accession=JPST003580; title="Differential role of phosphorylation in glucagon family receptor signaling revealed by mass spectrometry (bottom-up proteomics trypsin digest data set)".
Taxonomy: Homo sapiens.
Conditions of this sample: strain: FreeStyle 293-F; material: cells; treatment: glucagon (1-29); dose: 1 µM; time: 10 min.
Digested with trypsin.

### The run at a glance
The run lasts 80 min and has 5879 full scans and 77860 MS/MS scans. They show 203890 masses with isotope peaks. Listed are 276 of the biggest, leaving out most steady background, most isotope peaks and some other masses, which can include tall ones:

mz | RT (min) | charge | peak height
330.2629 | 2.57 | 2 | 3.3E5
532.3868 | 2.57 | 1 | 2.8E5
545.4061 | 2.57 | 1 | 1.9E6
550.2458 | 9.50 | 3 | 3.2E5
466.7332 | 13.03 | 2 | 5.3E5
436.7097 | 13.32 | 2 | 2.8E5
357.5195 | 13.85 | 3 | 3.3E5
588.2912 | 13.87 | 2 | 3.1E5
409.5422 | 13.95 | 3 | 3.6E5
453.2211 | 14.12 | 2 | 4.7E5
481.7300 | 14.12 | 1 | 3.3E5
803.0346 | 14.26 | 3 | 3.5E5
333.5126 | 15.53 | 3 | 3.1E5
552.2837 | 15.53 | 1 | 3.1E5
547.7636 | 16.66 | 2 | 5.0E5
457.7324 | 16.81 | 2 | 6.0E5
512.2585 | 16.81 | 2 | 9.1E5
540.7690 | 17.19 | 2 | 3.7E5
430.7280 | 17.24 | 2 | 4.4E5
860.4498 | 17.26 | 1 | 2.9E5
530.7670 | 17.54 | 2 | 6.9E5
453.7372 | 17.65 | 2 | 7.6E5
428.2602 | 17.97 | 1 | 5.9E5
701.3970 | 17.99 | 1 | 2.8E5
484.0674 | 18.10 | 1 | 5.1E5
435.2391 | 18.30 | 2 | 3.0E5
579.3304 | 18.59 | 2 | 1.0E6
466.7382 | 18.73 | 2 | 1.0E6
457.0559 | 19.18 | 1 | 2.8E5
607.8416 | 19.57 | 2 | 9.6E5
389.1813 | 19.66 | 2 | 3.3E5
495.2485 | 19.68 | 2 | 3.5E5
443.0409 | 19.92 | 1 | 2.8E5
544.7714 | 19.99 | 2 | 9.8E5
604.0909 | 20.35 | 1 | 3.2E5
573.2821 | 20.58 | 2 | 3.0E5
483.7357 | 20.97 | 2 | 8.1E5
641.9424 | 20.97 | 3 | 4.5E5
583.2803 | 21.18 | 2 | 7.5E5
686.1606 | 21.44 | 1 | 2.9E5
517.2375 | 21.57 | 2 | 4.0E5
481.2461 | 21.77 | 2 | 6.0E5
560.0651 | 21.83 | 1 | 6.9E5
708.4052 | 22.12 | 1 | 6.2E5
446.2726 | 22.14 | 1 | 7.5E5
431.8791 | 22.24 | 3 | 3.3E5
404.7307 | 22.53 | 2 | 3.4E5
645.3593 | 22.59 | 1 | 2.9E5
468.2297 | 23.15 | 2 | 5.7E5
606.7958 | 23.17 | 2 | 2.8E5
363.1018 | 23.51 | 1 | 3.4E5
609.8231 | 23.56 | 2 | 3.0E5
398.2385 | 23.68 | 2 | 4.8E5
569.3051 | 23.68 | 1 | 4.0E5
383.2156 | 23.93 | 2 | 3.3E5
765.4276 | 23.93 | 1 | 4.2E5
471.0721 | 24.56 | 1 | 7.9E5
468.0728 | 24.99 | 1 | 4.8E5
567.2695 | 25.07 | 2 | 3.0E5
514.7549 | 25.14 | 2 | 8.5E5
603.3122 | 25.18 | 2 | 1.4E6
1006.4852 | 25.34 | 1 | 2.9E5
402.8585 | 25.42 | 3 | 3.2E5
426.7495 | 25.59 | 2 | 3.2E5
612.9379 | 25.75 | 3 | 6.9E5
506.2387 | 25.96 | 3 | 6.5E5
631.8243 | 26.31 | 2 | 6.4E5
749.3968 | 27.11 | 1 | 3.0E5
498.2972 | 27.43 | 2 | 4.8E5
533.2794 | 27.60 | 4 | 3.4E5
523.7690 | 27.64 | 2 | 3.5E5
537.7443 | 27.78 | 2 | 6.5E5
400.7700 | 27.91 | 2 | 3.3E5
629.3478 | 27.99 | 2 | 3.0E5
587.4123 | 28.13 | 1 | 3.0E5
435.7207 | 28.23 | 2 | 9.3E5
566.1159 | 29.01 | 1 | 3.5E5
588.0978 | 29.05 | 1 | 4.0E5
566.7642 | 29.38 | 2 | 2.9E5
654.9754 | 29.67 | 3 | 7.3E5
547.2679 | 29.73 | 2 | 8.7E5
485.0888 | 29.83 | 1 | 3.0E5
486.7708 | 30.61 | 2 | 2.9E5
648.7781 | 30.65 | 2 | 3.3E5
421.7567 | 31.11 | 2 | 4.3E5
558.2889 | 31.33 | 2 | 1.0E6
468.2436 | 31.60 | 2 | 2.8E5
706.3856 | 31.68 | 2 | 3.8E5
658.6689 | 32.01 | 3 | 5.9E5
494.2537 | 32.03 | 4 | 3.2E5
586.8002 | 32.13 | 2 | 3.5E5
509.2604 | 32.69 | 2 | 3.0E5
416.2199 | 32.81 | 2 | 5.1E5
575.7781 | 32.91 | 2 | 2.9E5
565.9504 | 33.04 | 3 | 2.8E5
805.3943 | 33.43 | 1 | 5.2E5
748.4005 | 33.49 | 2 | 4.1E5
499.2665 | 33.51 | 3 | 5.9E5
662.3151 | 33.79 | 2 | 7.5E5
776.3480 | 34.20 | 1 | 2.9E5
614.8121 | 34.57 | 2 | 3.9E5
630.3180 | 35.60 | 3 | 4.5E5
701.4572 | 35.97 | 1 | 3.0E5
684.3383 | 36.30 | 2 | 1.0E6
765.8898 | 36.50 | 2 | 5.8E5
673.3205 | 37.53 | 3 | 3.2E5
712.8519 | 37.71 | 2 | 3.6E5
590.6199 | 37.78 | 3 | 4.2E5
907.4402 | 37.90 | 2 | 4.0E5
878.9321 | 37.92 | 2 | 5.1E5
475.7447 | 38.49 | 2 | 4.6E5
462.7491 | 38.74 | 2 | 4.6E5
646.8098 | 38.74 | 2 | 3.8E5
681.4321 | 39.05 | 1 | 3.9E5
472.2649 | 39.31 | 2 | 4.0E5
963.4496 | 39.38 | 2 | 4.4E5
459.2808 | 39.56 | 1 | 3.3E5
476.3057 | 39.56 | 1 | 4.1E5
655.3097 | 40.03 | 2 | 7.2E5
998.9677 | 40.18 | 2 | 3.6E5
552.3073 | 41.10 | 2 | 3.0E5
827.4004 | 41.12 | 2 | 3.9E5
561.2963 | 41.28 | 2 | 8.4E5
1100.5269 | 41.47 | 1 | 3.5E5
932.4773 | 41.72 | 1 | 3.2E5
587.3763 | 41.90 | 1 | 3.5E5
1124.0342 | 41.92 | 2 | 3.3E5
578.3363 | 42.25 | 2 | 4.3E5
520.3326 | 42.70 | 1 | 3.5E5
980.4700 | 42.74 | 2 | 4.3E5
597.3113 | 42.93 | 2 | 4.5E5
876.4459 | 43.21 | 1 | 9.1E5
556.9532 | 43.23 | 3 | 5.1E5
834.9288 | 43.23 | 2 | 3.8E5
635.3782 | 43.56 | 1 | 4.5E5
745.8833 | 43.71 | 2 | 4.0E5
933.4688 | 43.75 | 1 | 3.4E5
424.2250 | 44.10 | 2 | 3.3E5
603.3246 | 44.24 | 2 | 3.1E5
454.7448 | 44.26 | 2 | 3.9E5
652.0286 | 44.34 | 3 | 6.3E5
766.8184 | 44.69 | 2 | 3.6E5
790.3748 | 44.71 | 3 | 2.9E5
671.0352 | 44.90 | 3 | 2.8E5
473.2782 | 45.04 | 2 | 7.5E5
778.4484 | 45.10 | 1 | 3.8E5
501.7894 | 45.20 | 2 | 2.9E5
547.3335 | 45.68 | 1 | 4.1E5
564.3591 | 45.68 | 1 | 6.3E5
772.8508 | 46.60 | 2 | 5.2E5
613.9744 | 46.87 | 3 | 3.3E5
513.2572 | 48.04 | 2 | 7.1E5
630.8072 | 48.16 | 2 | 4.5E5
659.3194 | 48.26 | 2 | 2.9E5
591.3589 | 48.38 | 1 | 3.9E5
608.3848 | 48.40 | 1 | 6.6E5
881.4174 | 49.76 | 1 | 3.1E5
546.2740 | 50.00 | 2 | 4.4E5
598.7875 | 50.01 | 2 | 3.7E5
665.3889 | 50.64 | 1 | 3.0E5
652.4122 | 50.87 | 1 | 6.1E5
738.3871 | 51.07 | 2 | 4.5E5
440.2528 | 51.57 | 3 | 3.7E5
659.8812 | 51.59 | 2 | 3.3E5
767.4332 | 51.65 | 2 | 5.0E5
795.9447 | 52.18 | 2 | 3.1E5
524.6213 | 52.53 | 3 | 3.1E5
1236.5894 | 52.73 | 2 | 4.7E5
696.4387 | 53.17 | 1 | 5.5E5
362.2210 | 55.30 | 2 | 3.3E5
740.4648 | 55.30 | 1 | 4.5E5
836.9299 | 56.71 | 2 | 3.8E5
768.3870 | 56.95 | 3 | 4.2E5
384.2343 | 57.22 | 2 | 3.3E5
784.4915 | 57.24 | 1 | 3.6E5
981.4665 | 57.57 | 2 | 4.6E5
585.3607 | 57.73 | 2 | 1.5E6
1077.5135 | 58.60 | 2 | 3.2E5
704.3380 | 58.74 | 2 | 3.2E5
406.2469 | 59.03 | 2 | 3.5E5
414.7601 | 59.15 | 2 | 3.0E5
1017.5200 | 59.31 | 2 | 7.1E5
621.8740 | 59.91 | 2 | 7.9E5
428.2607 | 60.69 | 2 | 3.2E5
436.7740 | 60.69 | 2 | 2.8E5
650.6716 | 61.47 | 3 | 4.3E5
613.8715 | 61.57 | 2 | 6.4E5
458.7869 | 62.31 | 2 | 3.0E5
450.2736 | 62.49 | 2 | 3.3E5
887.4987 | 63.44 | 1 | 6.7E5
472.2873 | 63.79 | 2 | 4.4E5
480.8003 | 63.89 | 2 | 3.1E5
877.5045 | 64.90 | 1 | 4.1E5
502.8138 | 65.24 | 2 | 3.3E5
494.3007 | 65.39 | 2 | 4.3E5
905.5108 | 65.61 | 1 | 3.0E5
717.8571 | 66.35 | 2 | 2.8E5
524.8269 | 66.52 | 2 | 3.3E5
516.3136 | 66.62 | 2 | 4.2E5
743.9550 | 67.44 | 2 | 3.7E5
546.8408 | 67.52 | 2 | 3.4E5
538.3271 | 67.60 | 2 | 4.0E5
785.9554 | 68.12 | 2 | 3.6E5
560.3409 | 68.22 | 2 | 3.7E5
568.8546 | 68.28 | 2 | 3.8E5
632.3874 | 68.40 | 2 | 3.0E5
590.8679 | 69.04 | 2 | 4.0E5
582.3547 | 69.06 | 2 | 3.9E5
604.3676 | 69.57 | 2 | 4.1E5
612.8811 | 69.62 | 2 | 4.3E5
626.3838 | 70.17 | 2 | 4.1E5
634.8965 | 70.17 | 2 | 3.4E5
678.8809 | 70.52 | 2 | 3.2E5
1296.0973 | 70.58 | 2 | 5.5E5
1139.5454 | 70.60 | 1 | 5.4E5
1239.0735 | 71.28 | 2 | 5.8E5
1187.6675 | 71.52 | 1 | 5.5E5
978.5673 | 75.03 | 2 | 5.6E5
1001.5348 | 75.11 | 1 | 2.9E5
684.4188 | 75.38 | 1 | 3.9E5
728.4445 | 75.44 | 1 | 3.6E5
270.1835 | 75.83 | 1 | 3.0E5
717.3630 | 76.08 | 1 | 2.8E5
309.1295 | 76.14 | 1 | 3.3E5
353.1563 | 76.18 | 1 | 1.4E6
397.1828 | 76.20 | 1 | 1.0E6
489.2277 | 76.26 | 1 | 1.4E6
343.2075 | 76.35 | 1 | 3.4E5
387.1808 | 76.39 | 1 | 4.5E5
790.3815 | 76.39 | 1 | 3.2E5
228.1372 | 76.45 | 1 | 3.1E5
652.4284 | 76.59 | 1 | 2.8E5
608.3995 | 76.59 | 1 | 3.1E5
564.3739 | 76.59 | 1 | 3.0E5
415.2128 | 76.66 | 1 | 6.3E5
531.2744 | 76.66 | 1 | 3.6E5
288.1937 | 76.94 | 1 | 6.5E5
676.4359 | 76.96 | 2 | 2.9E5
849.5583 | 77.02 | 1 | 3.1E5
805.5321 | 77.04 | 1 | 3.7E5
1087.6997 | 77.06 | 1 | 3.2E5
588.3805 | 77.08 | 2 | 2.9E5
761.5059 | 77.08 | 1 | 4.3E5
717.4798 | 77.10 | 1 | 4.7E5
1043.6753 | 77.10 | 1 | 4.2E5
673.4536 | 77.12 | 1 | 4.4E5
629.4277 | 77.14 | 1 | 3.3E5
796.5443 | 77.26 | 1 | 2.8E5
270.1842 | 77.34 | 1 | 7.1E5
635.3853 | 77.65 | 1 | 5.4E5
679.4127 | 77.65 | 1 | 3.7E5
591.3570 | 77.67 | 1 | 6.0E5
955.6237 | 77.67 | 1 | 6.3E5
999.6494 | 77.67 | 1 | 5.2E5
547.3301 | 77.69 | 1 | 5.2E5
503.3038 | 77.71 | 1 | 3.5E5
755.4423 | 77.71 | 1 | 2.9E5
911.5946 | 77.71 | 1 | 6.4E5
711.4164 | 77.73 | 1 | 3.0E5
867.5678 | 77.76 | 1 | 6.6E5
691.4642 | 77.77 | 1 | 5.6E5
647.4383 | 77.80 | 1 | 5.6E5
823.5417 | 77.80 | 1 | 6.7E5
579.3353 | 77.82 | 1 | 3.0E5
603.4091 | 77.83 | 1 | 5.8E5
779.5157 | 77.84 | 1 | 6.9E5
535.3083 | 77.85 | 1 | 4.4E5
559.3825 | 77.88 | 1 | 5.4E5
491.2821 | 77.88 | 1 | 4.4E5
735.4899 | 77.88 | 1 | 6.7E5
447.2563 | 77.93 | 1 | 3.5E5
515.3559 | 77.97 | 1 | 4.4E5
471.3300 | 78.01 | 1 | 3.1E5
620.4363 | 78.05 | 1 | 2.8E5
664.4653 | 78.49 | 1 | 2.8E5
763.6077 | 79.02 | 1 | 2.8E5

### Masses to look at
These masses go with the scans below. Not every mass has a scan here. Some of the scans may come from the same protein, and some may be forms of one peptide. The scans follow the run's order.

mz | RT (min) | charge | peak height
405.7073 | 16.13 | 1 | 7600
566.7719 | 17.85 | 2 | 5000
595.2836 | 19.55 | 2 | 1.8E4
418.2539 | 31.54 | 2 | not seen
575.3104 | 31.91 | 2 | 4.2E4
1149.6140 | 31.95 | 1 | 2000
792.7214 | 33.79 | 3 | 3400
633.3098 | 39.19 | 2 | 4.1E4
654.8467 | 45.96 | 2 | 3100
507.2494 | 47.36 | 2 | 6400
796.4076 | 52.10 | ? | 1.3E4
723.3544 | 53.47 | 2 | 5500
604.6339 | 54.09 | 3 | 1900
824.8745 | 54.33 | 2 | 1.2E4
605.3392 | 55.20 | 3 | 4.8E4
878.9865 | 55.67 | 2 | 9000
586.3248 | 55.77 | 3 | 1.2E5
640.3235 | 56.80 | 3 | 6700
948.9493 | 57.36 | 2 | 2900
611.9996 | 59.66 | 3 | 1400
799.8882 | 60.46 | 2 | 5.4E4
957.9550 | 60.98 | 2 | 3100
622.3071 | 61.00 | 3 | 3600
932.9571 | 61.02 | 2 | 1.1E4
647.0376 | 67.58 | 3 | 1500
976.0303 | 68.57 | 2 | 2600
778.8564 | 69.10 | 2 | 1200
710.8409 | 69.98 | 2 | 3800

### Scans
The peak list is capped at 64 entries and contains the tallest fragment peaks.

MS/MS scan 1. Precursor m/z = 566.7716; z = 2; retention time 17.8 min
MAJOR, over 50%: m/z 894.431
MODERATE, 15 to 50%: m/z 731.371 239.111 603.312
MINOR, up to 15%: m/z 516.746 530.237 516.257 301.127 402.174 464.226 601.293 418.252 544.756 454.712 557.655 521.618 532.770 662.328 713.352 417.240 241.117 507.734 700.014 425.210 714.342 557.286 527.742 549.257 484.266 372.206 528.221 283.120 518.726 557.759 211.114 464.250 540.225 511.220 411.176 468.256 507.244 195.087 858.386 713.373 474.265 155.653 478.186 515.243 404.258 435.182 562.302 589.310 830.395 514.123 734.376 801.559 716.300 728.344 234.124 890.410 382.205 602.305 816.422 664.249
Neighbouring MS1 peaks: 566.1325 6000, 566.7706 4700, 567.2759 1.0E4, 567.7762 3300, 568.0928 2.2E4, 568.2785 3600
Putative peptide: THYQADIER
Match confidence: 0.99
Lower-ranked matches: none close
Assignments:
417.240,y3
603.312,y5
731.371,y6
894.431,y7
516.257,y8^2
239.111,b2
402.174,b3
530.237,b4
716.300,b6
515.243,y4-NH3
713.352,y6-H2O
714.342,y6-NH3
507.244,y8-H2O^2
507.734,y8-NH3^2
557.759,prec-H2O^2
301.127,internal HY

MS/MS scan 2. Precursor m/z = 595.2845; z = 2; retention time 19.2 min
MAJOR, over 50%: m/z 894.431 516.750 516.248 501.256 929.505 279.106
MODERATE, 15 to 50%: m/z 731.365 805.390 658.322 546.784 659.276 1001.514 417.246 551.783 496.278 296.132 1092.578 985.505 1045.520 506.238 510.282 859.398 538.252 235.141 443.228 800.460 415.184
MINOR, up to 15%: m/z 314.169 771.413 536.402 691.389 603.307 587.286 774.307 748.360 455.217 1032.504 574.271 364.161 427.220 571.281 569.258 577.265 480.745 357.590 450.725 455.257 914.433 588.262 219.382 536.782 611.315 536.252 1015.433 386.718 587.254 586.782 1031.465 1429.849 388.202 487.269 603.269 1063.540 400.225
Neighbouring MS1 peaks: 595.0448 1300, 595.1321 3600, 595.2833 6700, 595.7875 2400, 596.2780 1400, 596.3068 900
Compared with scan 1, the neutral mass is about 57.03 Da heavier. Shared peaks include that scan's y3, y5, y6, y7 and y8^2. Shifted by that mass: that scan's b2 to 296.132, b4 to 587.254.
Putative peptide: (+57.02)-THYQADIER
Match confidence: 0.60
Lower-ranked matches: TH(+57.02)YQADIER (confidence 0.10); none of these (confidence 0.30)
Same sequence; the site is what is uncertain.
Assignments under the best match:
417.246,y3
603.307,y5
731.365,y6
894.431,y7
516.248,y8^2
296.132,b2
587.254,b4
1015.433,b8
400.225,y3-NH3
516.750,y8^2+i

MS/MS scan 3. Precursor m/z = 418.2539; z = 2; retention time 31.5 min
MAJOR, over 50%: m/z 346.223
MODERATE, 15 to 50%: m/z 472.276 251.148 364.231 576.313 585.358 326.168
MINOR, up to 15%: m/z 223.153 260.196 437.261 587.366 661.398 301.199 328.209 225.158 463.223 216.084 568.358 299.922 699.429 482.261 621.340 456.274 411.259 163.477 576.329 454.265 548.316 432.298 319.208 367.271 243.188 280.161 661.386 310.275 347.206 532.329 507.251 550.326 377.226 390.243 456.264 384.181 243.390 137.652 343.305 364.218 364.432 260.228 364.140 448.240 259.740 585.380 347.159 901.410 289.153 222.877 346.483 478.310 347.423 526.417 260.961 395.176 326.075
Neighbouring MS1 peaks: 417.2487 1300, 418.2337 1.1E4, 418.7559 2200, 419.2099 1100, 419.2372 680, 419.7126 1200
Putative peptide: HILPDLK
Match confidence: 0.60
Lower-ranked matches: none of these (confidence 0.40)
Assignments:
260.196,y2
472.276,y4
585.358,y5
251.148,b2
364.231,b3
576.313,b5
454.265,y4-H2O
346.223,b3-H2O
223.153,a2
548.316,a5
326.168,internal LPD

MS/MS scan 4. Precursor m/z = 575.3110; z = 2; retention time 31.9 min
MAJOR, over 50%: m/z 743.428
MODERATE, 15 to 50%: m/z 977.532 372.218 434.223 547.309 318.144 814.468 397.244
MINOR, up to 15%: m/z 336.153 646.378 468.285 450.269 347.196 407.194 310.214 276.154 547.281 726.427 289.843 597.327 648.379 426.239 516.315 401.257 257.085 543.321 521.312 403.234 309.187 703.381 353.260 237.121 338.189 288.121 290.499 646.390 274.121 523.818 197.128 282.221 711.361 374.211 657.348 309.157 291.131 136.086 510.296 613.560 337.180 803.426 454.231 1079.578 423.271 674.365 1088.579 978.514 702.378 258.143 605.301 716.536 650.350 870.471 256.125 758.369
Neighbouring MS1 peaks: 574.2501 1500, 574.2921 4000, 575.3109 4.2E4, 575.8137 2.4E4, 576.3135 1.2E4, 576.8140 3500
Putative peptide: ATYAPVISAEK
Match confidence: 0.99
Lower-ranked matches: none close
Assignments:
276.154,y2
347.196,y3
434.223,y4
547.309,y5
646.378,y6
743.428,y7
372.218,y7^2
814.468,y8
977.532,y9
336.153,b3
407.194,b4
803.426,b8
258.143,y2-H2O
318.144,b3-H2O
197.128,internal PV
310.214,internal PVI
397.244,internal PVIS
468.285,internal PVISA
597.327,internal PVISAE

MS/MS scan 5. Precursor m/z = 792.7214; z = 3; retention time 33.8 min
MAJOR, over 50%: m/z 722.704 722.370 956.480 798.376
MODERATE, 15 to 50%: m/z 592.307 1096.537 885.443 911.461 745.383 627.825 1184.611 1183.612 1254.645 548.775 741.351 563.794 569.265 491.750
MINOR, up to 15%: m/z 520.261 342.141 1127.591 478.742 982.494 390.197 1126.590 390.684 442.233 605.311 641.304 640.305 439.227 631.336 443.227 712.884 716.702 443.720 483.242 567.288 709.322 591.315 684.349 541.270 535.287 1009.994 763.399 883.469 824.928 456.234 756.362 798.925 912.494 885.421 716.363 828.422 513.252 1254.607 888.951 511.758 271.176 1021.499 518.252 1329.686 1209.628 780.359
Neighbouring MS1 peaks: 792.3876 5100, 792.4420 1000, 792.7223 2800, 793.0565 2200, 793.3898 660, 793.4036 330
Putative peptide: none found

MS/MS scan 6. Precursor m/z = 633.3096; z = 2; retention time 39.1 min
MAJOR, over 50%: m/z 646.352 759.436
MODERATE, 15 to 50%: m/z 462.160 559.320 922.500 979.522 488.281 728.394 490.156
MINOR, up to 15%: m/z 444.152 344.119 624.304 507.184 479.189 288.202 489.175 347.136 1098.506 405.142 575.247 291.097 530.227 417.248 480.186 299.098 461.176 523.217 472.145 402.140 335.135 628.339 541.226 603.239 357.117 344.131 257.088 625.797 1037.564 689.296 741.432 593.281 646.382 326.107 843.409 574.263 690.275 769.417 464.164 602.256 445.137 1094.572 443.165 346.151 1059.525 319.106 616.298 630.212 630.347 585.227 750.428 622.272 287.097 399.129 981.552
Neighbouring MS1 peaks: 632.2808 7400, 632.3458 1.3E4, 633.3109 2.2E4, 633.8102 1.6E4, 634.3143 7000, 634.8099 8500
Putative peptide: DGNGYISAAELR
Match confidence: 0.99
Lower-ranked matches: none close
Assignments:
288.202,y2
417.248,y3
488.281,y4
559.320,y5
646.352,y6
759.436,y7
922.500,y8
979.522,y9
287.097,b3
344.119,b4
507.184,b5
628.339,y6-H2O
741.432,y7-H2O
326.107,b4-H2O
489.175,b5-H2O
490.156,b5-NH3
602.256,b6-H2O
603.239,b6-NH3
689.296,b7-H2O
690.275,b7-NH3
479.189,a5
624.304,prec-H2O^2
335.135,internal NGY

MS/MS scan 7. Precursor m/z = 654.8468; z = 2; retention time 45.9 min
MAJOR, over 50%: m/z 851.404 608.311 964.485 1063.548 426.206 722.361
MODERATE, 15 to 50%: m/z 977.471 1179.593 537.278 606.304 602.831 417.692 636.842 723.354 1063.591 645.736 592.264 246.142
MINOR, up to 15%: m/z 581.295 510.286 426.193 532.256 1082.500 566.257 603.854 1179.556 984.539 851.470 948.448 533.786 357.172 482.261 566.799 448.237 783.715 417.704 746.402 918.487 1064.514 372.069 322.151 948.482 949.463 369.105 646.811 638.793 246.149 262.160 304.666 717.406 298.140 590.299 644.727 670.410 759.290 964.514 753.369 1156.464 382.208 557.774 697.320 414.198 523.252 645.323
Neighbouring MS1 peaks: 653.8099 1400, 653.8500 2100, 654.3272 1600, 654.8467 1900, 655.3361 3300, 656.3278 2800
Putative peptide: HGITQANELVNL
Match confidence: 0.99
Lower-ranked matches: none close
Assignments:
246.142,y2
537.278,b5
608.311,b6
304.666,b6^2
722.361,b7
851.404,b8
426.206,b8^2
964.485,b9
1063.548,b10
590.299,b6-H2O
417.692,b8-NH3^2

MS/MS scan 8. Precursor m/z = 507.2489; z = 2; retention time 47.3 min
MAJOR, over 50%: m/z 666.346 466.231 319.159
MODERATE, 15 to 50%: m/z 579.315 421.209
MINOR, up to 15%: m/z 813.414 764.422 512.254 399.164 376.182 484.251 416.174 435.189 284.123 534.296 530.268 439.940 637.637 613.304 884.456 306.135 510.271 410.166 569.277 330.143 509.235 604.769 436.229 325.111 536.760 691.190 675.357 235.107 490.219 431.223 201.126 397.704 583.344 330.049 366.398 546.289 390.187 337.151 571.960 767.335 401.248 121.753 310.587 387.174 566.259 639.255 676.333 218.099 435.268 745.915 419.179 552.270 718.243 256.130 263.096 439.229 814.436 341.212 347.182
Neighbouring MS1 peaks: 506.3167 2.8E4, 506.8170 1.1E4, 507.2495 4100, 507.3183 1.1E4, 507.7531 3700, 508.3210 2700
Putative peptide: EAFSLFD(+57.02)K
Match confidence: 0.70
Lower-ranked matches: none of these (confidence 0.30)
Assignments:
319.159,y2
466.231,y3
579.315,y4
666.346,y5
813.414,y6
884.456,y7
435.189,b4
330.143,b3-H2O
530.268,b5-H2O
201.126,internal SL
235.107,internal FS

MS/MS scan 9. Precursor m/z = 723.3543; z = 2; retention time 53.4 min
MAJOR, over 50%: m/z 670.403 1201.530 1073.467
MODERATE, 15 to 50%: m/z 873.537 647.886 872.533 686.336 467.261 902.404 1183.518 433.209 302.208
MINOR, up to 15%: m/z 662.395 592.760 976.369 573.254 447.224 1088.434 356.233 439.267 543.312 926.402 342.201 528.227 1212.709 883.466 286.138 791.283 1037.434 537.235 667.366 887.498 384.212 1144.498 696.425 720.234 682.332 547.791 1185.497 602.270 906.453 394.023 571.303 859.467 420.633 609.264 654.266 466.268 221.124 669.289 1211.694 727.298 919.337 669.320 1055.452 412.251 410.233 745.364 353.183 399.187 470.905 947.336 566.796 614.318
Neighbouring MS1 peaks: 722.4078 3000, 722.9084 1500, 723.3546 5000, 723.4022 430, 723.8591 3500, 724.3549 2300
Putative peptide: LLQTDDEEEAGLL
Match confidence: 0.80
Lower-ranked matches: none of these (confidence 0.20)
Assignments:
302.208,y3
571.303,b5
686.336,b6
1073.467,b9
1144.498,b10
1201.530,b11
669.320,b6-NH3
926.402,b8-H2O
1055.452,b9-H2O
1183.518,b11-H2O
543.312,a5

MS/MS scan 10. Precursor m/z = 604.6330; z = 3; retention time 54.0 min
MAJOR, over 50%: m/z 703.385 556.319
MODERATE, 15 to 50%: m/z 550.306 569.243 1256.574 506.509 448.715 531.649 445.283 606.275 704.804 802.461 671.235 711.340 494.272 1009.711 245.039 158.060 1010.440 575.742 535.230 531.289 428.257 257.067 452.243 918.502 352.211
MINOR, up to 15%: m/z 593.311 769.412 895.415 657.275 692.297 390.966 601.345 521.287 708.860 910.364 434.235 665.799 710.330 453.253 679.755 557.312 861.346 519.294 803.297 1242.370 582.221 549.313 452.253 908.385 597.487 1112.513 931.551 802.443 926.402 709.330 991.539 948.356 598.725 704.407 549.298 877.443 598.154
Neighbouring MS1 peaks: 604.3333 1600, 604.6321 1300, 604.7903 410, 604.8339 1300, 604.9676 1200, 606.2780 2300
Putative peptide: (+57.02)-RTIQFVDWC(+57.02)PTGFK
Match confidence: 0.70
Lower-ranked matches: none of these (confidence 0.30)
Assignments:
452.253,y4
549.298,y5
709.330,y6
895.415,y7
1010.440,y8
1256.574,y10
428.257,b3
556.319,b4
703.385,b5
802.461,b6
434.235,y4-H2O
531.289,y5-H2O
692.297,y6-NH3

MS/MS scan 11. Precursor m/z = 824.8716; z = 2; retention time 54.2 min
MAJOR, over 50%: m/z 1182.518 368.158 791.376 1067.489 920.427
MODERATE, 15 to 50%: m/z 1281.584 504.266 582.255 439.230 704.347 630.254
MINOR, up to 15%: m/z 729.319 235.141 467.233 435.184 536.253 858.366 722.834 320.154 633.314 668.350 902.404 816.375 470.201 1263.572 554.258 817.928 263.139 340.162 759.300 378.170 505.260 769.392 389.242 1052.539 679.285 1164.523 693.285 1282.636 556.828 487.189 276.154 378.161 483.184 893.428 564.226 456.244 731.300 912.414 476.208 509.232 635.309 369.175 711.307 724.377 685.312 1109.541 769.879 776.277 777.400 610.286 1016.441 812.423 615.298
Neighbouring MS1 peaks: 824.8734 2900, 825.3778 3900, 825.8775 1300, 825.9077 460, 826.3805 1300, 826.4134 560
Putative peptide: FGYVDFESAEDLEK
Match confidence: 0.99
Lower-ranked matches: none close
Assignments:
276.154,y2
389.242,y3
504.266,y4
633.314,y5
704.347,y6
791.376,y7
920.427,y8
1067.489,y9
1182.518,y10
1281.584,y11
722.834,y12^2
368.158,b3
467.233,b4
582.255,b5
729.319,b6
858.366,b7
1016.441,b9
615.298,y5-H2O
902.404,y8-H2O
1164.523,y10-H2O
1263.572,y11-H2O
711.307,b6-H2O
340.162,a3
554.258,a5
816.375,prec-NH3^2
263.139,internal YV
435.184,internal GYVD

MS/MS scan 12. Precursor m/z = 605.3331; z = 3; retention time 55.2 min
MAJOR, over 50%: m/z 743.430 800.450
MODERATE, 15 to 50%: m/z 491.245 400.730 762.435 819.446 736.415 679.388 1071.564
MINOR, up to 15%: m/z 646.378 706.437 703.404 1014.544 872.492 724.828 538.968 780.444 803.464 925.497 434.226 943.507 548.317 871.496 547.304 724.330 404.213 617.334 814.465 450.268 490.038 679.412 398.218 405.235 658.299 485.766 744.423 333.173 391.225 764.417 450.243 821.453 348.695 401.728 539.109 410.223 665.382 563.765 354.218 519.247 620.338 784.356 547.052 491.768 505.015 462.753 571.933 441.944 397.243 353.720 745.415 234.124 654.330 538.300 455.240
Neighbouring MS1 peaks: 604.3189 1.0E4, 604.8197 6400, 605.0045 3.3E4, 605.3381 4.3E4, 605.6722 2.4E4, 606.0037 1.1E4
Putative peptide: IHFPLATYAPVISAE(+57.02)K
Match confidence: 0.70
Lower-ranked matches: none of these (confidence 0.30)
Assignments:
333.173,y2
404.213,y3
491.245,y4
703.404,y6
800.450,y7
400.730,y7^2
871.496,y8
398.218,b3
679.388,b6
780.444,b7
943.507,b8
1014.544,b9
762.435,b7-H2O
925.497,b8-H2O
547.304,b10-H2O^2
397.243,internal PVIS

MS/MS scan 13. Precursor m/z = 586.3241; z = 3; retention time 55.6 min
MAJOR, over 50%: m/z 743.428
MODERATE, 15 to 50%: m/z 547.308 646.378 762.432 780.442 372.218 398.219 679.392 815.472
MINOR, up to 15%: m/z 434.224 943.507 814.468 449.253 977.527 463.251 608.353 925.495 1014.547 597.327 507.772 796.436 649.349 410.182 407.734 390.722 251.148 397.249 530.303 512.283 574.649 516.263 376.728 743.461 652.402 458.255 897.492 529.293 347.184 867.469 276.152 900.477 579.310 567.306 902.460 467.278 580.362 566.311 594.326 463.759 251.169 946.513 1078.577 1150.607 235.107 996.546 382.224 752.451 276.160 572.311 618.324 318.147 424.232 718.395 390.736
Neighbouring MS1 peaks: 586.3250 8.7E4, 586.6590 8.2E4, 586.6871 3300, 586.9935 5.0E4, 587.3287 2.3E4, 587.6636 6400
Against scan 4, the neutral mass is about 607.34 Da heavier. Recurring here: that scan's y2, y4, y5, y6, y7, y7^2, y8 and y9. Moved by the same mass: scan 4's b3 to 943.507 (b8 here), b4 to 1014.547 (b9 here).
Putative peptide: IHFPLATYAPVISAEK
Match confidence: 0.99
Lower-ranked matches: none close
Assignments:
276.152,y2
434.224,y4
547.308,y5
646.378,y6
743.428,y7
372.218,y7^2
814.468,y8
407.734,y8^2
977.527,y9
1078.577,y10
251.148,b2
398.219,b3
608.353,b5
679.392,b6
780.442,b7
390.722,b7^2
943.507,b8
1014.547,b9
507.772,b9^2
529.293,y5-H2O
566.311,y11-H2O^2
762.432,b7-H2O
925.495,b8-H2O
463.251,b8-H2O^2
580.362,a5
235.107,internal YA
597.327,internal PVISAE

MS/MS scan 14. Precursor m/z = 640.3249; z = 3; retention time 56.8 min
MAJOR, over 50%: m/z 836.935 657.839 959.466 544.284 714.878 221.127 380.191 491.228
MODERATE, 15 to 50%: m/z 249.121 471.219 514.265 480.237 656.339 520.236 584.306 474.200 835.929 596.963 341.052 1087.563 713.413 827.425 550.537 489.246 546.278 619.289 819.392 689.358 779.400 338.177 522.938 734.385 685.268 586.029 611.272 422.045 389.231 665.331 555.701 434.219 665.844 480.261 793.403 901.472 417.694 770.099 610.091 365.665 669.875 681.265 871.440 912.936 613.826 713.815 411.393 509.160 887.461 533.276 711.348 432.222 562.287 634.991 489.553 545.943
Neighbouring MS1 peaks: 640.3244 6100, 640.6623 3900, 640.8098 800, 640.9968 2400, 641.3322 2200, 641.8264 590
Putative peptide: TFNQVEIKPEMIGHYL
Match confidence: 0.75
Lower-ranked matches: none of these (confidence 0.25)
Assignments:
432.222,y3
489.246,y4
959.466,y8
480.237,y8^2
1087.563,y9
544.284,y9^2
714.878,y12^2
835.929,y14^2
249.121,b2
491.228,b4
656.339,y11-H2O^2
827.425,y14-NH3^2
474.200,b4-NH3
221.127,a2
471.219,internal NQVE

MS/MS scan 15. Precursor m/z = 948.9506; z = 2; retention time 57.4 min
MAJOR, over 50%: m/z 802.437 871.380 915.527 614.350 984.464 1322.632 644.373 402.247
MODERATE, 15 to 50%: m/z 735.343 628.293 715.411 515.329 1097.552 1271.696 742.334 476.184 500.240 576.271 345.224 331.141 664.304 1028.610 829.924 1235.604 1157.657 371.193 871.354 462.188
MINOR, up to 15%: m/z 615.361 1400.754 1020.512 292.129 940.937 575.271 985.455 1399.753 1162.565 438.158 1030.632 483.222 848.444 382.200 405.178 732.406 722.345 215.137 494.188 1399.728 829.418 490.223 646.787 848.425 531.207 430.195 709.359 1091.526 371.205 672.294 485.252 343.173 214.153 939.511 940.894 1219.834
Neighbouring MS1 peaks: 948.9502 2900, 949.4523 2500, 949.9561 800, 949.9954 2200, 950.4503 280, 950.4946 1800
Putative peptide: AVC(+57.02)MLSNTTAIAEAW(+31.99)AR
Match confidence: 0.80
Lower-ranked matches: none of these (confidence 0.20)
Assignments:
664.304,y5
735.343,y6
848.425,y7
1020.512,y9
1235.604,y11
1322.632,y12
331.141,b3
462.188,b4
575.271,b5
1162.565,b11
709.359,y13-H2O^2

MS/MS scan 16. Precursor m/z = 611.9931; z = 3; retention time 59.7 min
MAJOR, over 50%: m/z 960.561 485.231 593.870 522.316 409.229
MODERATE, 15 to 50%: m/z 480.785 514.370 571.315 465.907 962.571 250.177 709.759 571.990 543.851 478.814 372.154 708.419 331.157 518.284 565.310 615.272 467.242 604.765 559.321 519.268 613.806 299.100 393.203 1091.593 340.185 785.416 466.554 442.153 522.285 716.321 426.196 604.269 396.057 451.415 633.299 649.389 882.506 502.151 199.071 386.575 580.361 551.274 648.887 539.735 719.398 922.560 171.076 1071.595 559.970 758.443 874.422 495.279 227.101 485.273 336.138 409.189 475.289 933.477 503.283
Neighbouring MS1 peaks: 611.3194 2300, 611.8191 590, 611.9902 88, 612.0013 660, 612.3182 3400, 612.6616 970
Putative peptide: (+57.02)-GEQLFLEPELVIPHR
Match confidence: 0.35
Lower-ranked matches: none of these (confidence 0.65)
Assignments:
409.229,y3
522.316,y4
960.561,y8
480.785,y8^2
372.154,b3
485.231,b4
874.422,b7
1071.595,y9-H2O
615.272,b5-NH3
340.185,internal LEP
503.283,internal LFLE
649.389,internal PELVIP

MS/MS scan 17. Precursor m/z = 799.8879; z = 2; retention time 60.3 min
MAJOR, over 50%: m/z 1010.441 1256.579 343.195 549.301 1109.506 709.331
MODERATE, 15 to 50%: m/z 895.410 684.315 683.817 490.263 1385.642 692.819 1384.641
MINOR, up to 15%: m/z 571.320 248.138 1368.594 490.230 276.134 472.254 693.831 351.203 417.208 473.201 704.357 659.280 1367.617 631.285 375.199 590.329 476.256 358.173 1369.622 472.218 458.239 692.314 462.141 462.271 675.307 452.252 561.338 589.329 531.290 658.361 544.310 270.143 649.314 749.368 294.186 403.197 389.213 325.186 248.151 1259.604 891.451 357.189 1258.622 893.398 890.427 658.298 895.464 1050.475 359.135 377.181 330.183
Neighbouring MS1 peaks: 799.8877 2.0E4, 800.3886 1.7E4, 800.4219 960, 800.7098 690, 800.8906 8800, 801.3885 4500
Putative peptide: TIQFVDWC(+57.02)PTGFK
Match confidence: 0.99
Lower-ranked matches: none close
Assignments:
294.186,y2
351.203,y3
452.252,y4
549.301,y5
709.331,y6
895.410,y7
1010.441,y8
1109.506,y9
1256.579,y10
1384.641,y11
692.819,y11^2
749.368,y12^2
343.195,b3
490.263,b4
589.329,b5
704.357,b6
890.427,b7
1050.475,b8
531.290,y5-H2O
692.314,y6-NH3
1367.617,y11-NH3
683.817,y11-H2O^2
684.315,y11-NH3^2
325.186,b3-H2O
472.254,b4-H2O
571.320,b5-H2O
462.271,a4
561.338,a5
248.138,internal QF-CO
276.134,internal QF
359.135,internal C(+57.02)PT
375.199,internal QFV
403.197,internal PTGF
462.141,internal DWC(+57.02)
490.230,internal QFVD
1385.642,y11+i

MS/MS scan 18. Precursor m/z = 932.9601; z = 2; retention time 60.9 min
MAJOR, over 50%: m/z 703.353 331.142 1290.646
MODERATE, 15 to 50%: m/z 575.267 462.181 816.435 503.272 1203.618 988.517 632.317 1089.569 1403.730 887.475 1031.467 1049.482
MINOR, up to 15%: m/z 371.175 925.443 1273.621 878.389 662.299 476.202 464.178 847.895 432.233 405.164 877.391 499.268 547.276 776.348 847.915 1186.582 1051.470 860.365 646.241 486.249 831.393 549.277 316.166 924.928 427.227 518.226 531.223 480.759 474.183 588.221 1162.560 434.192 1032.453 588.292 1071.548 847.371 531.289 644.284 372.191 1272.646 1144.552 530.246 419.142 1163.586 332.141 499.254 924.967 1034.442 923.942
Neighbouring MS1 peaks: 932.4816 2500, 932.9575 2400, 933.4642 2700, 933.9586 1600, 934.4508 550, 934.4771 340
Putative peptide: AVC(+57.02)MLSNTTAIAEAWAR
Match confidence: 0.99
Lower-ranked matches: none close
Assignments:
432.233,y3
503.272,y4
632.317,y5
703.353,y6
816.435,y7
887.475,y8
988.517,y9
1089.569,y10
1203.618,y11
1290.646,y12
1403.730,y13
847.895,y15^2
331.142,b3
462.181,b4
575.267,b5
662.299,b6
776.348,b7
877.391,b8
1049.482,b10
1162.560,b11
486.249,y4-NH3
1071.548,y10-H2O
1186.582,y11-NH3
1272.646,y12-H2O
1273.621,y12-NH3
644.284,b6-H2O
860.365,b8-NH3
1031.467,b10-H2O
1032.453,b10-NH3
1144.552,b11-H2O
434.192,a4
547.276,a5
923.942,prec-H2O^2
405.164,internal C(+57.02)ML

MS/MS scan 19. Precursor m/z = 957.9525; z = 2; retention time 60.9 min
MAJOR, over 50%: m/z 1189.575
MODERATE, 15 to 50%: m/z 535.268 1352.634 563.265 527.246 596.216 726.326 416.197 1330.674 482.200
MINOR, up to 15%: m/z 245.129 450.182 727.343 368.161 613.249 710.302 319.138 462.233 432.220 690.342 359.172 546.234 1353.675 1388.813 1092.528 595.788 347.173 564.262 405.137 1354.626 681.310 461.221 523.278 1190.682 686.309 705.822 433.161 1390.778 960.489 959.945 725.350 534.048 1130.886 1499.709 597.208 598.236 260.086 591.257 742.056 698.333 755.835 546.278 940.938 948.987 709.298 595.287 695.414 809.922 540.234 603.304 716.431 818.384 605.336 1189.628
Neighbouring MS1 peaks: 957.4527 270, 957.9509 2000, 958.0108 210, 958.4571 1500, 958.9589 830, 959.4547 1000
Putative peptide: MINGFYPSDISVEWEK
Match confidence: 0.99
Lower-ranked matches: none close
Assignments:
462.233,y3
690.342,y5
1092.528,y9
1189.575,y10
595.287,y10^2
1352.634,y11
1499.709,y12
245.129,b2
359.172,b3
416.197,b4
563.265,b5
726.326,b6
546.234,b5-NH3
709.298,b6-NH3
535.268,a5
698.333,a6
319.138,internal NGF
368.161,internal GFY
432.220,internal INGF
482.200,internal NGFY
595.788,y10^2+i

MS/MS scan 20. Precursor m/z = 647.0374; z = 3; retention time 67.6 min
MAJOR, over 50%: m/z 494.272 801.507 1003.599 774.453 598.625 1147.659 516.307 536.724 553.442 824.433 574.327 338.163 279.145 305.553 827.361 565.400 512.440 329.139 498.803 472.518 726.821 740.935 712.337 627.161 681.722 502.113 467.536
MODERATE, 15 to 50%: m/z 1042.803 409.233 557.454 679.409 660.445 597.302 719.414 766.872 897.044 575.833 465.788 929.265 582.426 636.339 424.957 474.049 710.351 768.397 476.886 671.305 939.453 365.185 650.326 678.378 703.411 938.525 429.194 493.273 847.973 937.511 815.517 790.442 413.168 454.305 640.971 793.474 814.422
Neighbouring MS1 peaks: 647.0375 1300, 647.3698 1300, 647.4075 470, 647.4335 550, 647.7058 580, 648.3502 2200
Putative peptide: EHLLVSIPLLINHLQAE
Match confidence: 0.45
Lower-ranked matches: none of these (confidence 0.55)
Assignments:
597.302,y5
824.433,y7
937.511,y8
1147.659,y10
574.327,y10^2
493.273,b4
774.453,b7-H2O

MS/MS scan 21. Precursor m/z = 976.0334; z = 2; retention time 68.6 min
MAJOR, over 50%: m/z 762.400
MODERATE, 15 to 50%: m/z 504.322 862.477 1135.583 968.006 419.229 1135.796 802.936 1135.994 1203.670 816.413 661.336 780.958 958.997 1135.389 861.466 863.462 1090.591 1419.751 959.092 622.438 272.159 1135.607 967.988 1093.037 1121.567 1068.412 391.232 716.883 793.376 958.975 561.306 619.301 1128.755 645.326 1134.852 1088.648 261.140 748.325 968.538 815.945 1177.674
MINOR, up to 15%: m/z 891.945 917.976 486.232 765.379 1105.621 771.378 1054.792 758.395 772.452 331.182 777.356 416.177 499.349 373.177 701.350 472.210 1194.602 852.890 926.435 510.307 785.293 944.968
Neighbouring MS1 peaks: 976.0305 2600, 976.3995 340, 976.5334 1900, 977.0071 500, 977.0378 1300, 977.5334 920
Putative peptide: FVTAIW(+31.99)NLLVTTGQEVK
Match confidence: 0.30
Lower-ranked matches: none of these (confidence 0.70)
Assignments:
762.400,y7
861.466,y8
1419.751,y12
419.229,b4
1090.591,b9
758.395,y13-NH3^2
391.232,a4

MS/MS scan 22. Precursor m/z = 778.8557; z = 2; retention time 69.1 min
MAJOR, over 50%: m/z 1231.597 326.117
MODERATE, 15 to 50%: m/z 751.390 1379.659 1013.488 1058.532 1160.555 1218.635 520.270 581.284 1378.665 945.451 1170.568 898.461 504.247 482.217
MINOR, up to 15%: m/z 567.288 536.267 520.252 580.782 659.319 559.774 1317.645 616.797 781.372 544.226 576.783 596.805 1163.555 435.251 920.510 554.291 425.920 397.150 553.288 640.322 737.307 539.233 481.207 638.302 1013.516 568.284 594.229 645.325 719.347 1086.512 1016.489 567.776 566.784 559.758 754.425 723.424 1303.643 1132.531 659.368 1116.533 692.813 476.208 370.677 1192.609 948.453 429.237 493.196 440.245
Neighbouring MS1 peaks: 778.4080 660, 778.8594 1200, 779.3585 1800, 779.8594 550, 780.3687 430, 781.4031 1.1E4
Putative peptide: ALC(+57.02)HVGLFDFAFC(+57.02)
Match confidence: 0.99
Lower-ranked matches: none close
Assignments:
326.117,y2
397.150,y3
544.226,y4
482.217,b4
581.284,b5
638.302,b6
751.390,b7
898.461,b8
1013.488,b9
1160.555,b10
580.782,b10^2
1231.597,b11
1378.665,b12
553.288,a5
481.207,internal FDFA
1379.659,b12+i

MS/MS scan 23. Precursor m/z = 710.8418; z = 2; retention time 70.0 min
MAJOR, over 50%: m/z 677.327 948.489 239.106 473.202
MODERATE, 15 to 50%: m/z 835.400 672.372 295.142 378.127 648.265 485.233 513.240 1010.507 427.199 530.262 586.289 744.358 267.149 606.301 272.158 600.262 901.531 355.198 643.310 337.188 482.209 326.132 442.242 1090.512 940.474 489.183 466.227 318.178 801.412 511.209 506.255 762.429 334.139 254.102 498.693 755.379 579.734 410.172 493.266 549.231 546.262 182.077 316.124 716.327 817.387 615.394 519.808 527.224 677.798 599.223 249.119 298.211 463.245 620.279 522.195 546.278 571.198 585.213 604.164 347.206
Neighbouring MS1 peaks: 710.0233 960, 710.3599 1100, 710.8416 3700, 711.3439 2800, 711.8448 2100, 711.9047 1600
Putative peptide: FFEGPVTGIFSGY
Match confidence: 0.99
Lower-ranked matches: none close
Assignments:
239.106,y2
326.132,y3
473.202,y4
586.289,y5
643.310,y6
744.358,y7
940.474,y9
295.142,b2
677.327,b6
835.400,b8
948.489,b9
817.387,b8-H2O
267.149,a2
272.158,internal TGI
334.139,internal FEG
355.198,internal GPVT

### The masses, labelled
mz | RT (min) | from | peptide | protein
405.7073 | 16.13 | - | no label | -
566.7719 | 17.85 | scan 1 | THYQADIER | ACSL3
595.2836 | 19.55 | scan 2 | (+57.02)-THYQADIER (uncertain) | ACSL3, if the peptide is right
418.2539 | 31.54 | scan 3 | HILPDLK (uncertain) | CSE1L, if the peptide is right
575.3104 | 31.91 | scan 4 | ATYAPVISAEK | TUBA1A (or a close relative)
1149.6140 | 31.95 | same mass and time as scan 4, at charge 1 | ATYAPVISAEK | TUBA1A (or a close relative)
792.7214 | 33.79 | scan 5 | no label | -
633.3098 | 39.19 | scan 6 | DGNGYISAAELR | CALM1
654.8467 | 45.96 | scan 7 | HGITQANELVNL | CSE1L
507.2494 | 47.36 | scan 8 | EAFSLFD(+57.02)K (uncertain) | CALM1 (or a close relative), if the peptide is right
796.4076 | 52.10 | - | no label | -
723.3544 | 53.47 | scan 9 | LLQTDDEEEAGLL (uncertain) | CSE1L, if the peptide is right
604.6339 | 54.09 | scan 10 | (+57.02)-RTIQFVDWC(+57.02)PTGFK (uncertain) | TUBA1A (or a close relative), if the peptide is right
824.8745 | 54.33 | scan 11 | FGYVDFESAEDLEK | NCL
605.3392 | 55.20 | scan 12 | IHFPLATYAPVISAE(+57.02)K (uncertain) | TUBA1A (or a close relative), if the peptide is right
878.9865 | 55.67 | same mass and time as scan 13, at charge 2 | IHFPLATYAPVISAEK | TUBA1A (or a close relative)
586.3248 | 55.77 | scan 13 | IHFPLATYAPVISAEK | TUBA1A (or a close relative)
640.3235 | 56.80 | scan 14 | TFNQVEIKPEMIGHYL (uncertain) | RPS15, if the peptide is right
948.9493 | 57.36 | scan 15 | AVC(+57.02)MLSNTTAIAEAW(+31.99)AR (uncertain) | TUBA1A (or a close relative), if the peptide is right
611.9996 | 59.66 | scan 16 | (+57.02)-GEQLFLEPELVIPHR (only a guess) | SMPD4, if the peptide is right
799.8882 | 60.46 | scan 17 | TIQFVDWC(+57.02)PTGFK | TUBA1A (or a close relative)
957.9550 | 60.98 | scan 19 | MINGFYPSDISVEWEK | -
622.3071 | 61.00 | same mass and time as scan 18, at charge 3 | AVC(+57.02)MLSNTTAIAEAWAR | TUBA1A (or a close relative)
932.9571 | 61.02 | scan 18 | AVC(+57.02)MLSNTTAIAEAWAR | TUBA1A (or a close relative)
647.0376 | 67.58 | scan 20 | EHLLVSIPLLINHLQAE (only a guess) | CSE1L, if the peptide is right
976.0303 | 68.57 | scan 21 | FVTAIW(+31.99)NLLVTTGQEVK (only a guess) | CSE1L, if the peptide is right
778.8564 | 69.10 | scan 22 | ALC(+57.02)HVGLFDFAFC(+57.02) | BRAT1
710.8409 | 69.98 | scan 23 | FFEGPVTGIFSGY | CSE1L

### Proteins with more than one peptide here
- Scans 4, 13, 17 and 18: 4 peptides of Tubulin alpha-1A chain (TUBA1A, Q71U36). These scans cover residues 265-280, 340-352 and 374-390 of its 451 residues. Each could also come from a close relative. Scans 10, 12 and 15 may belong here too.
- Scans 7 and 23: 2 peptides of Exportin-2 (CSE1L, P55060). These scans cover residues 396-408 and 446-457 of its 971 residues. Scans 3, 9, 20 and 21 may belong here too.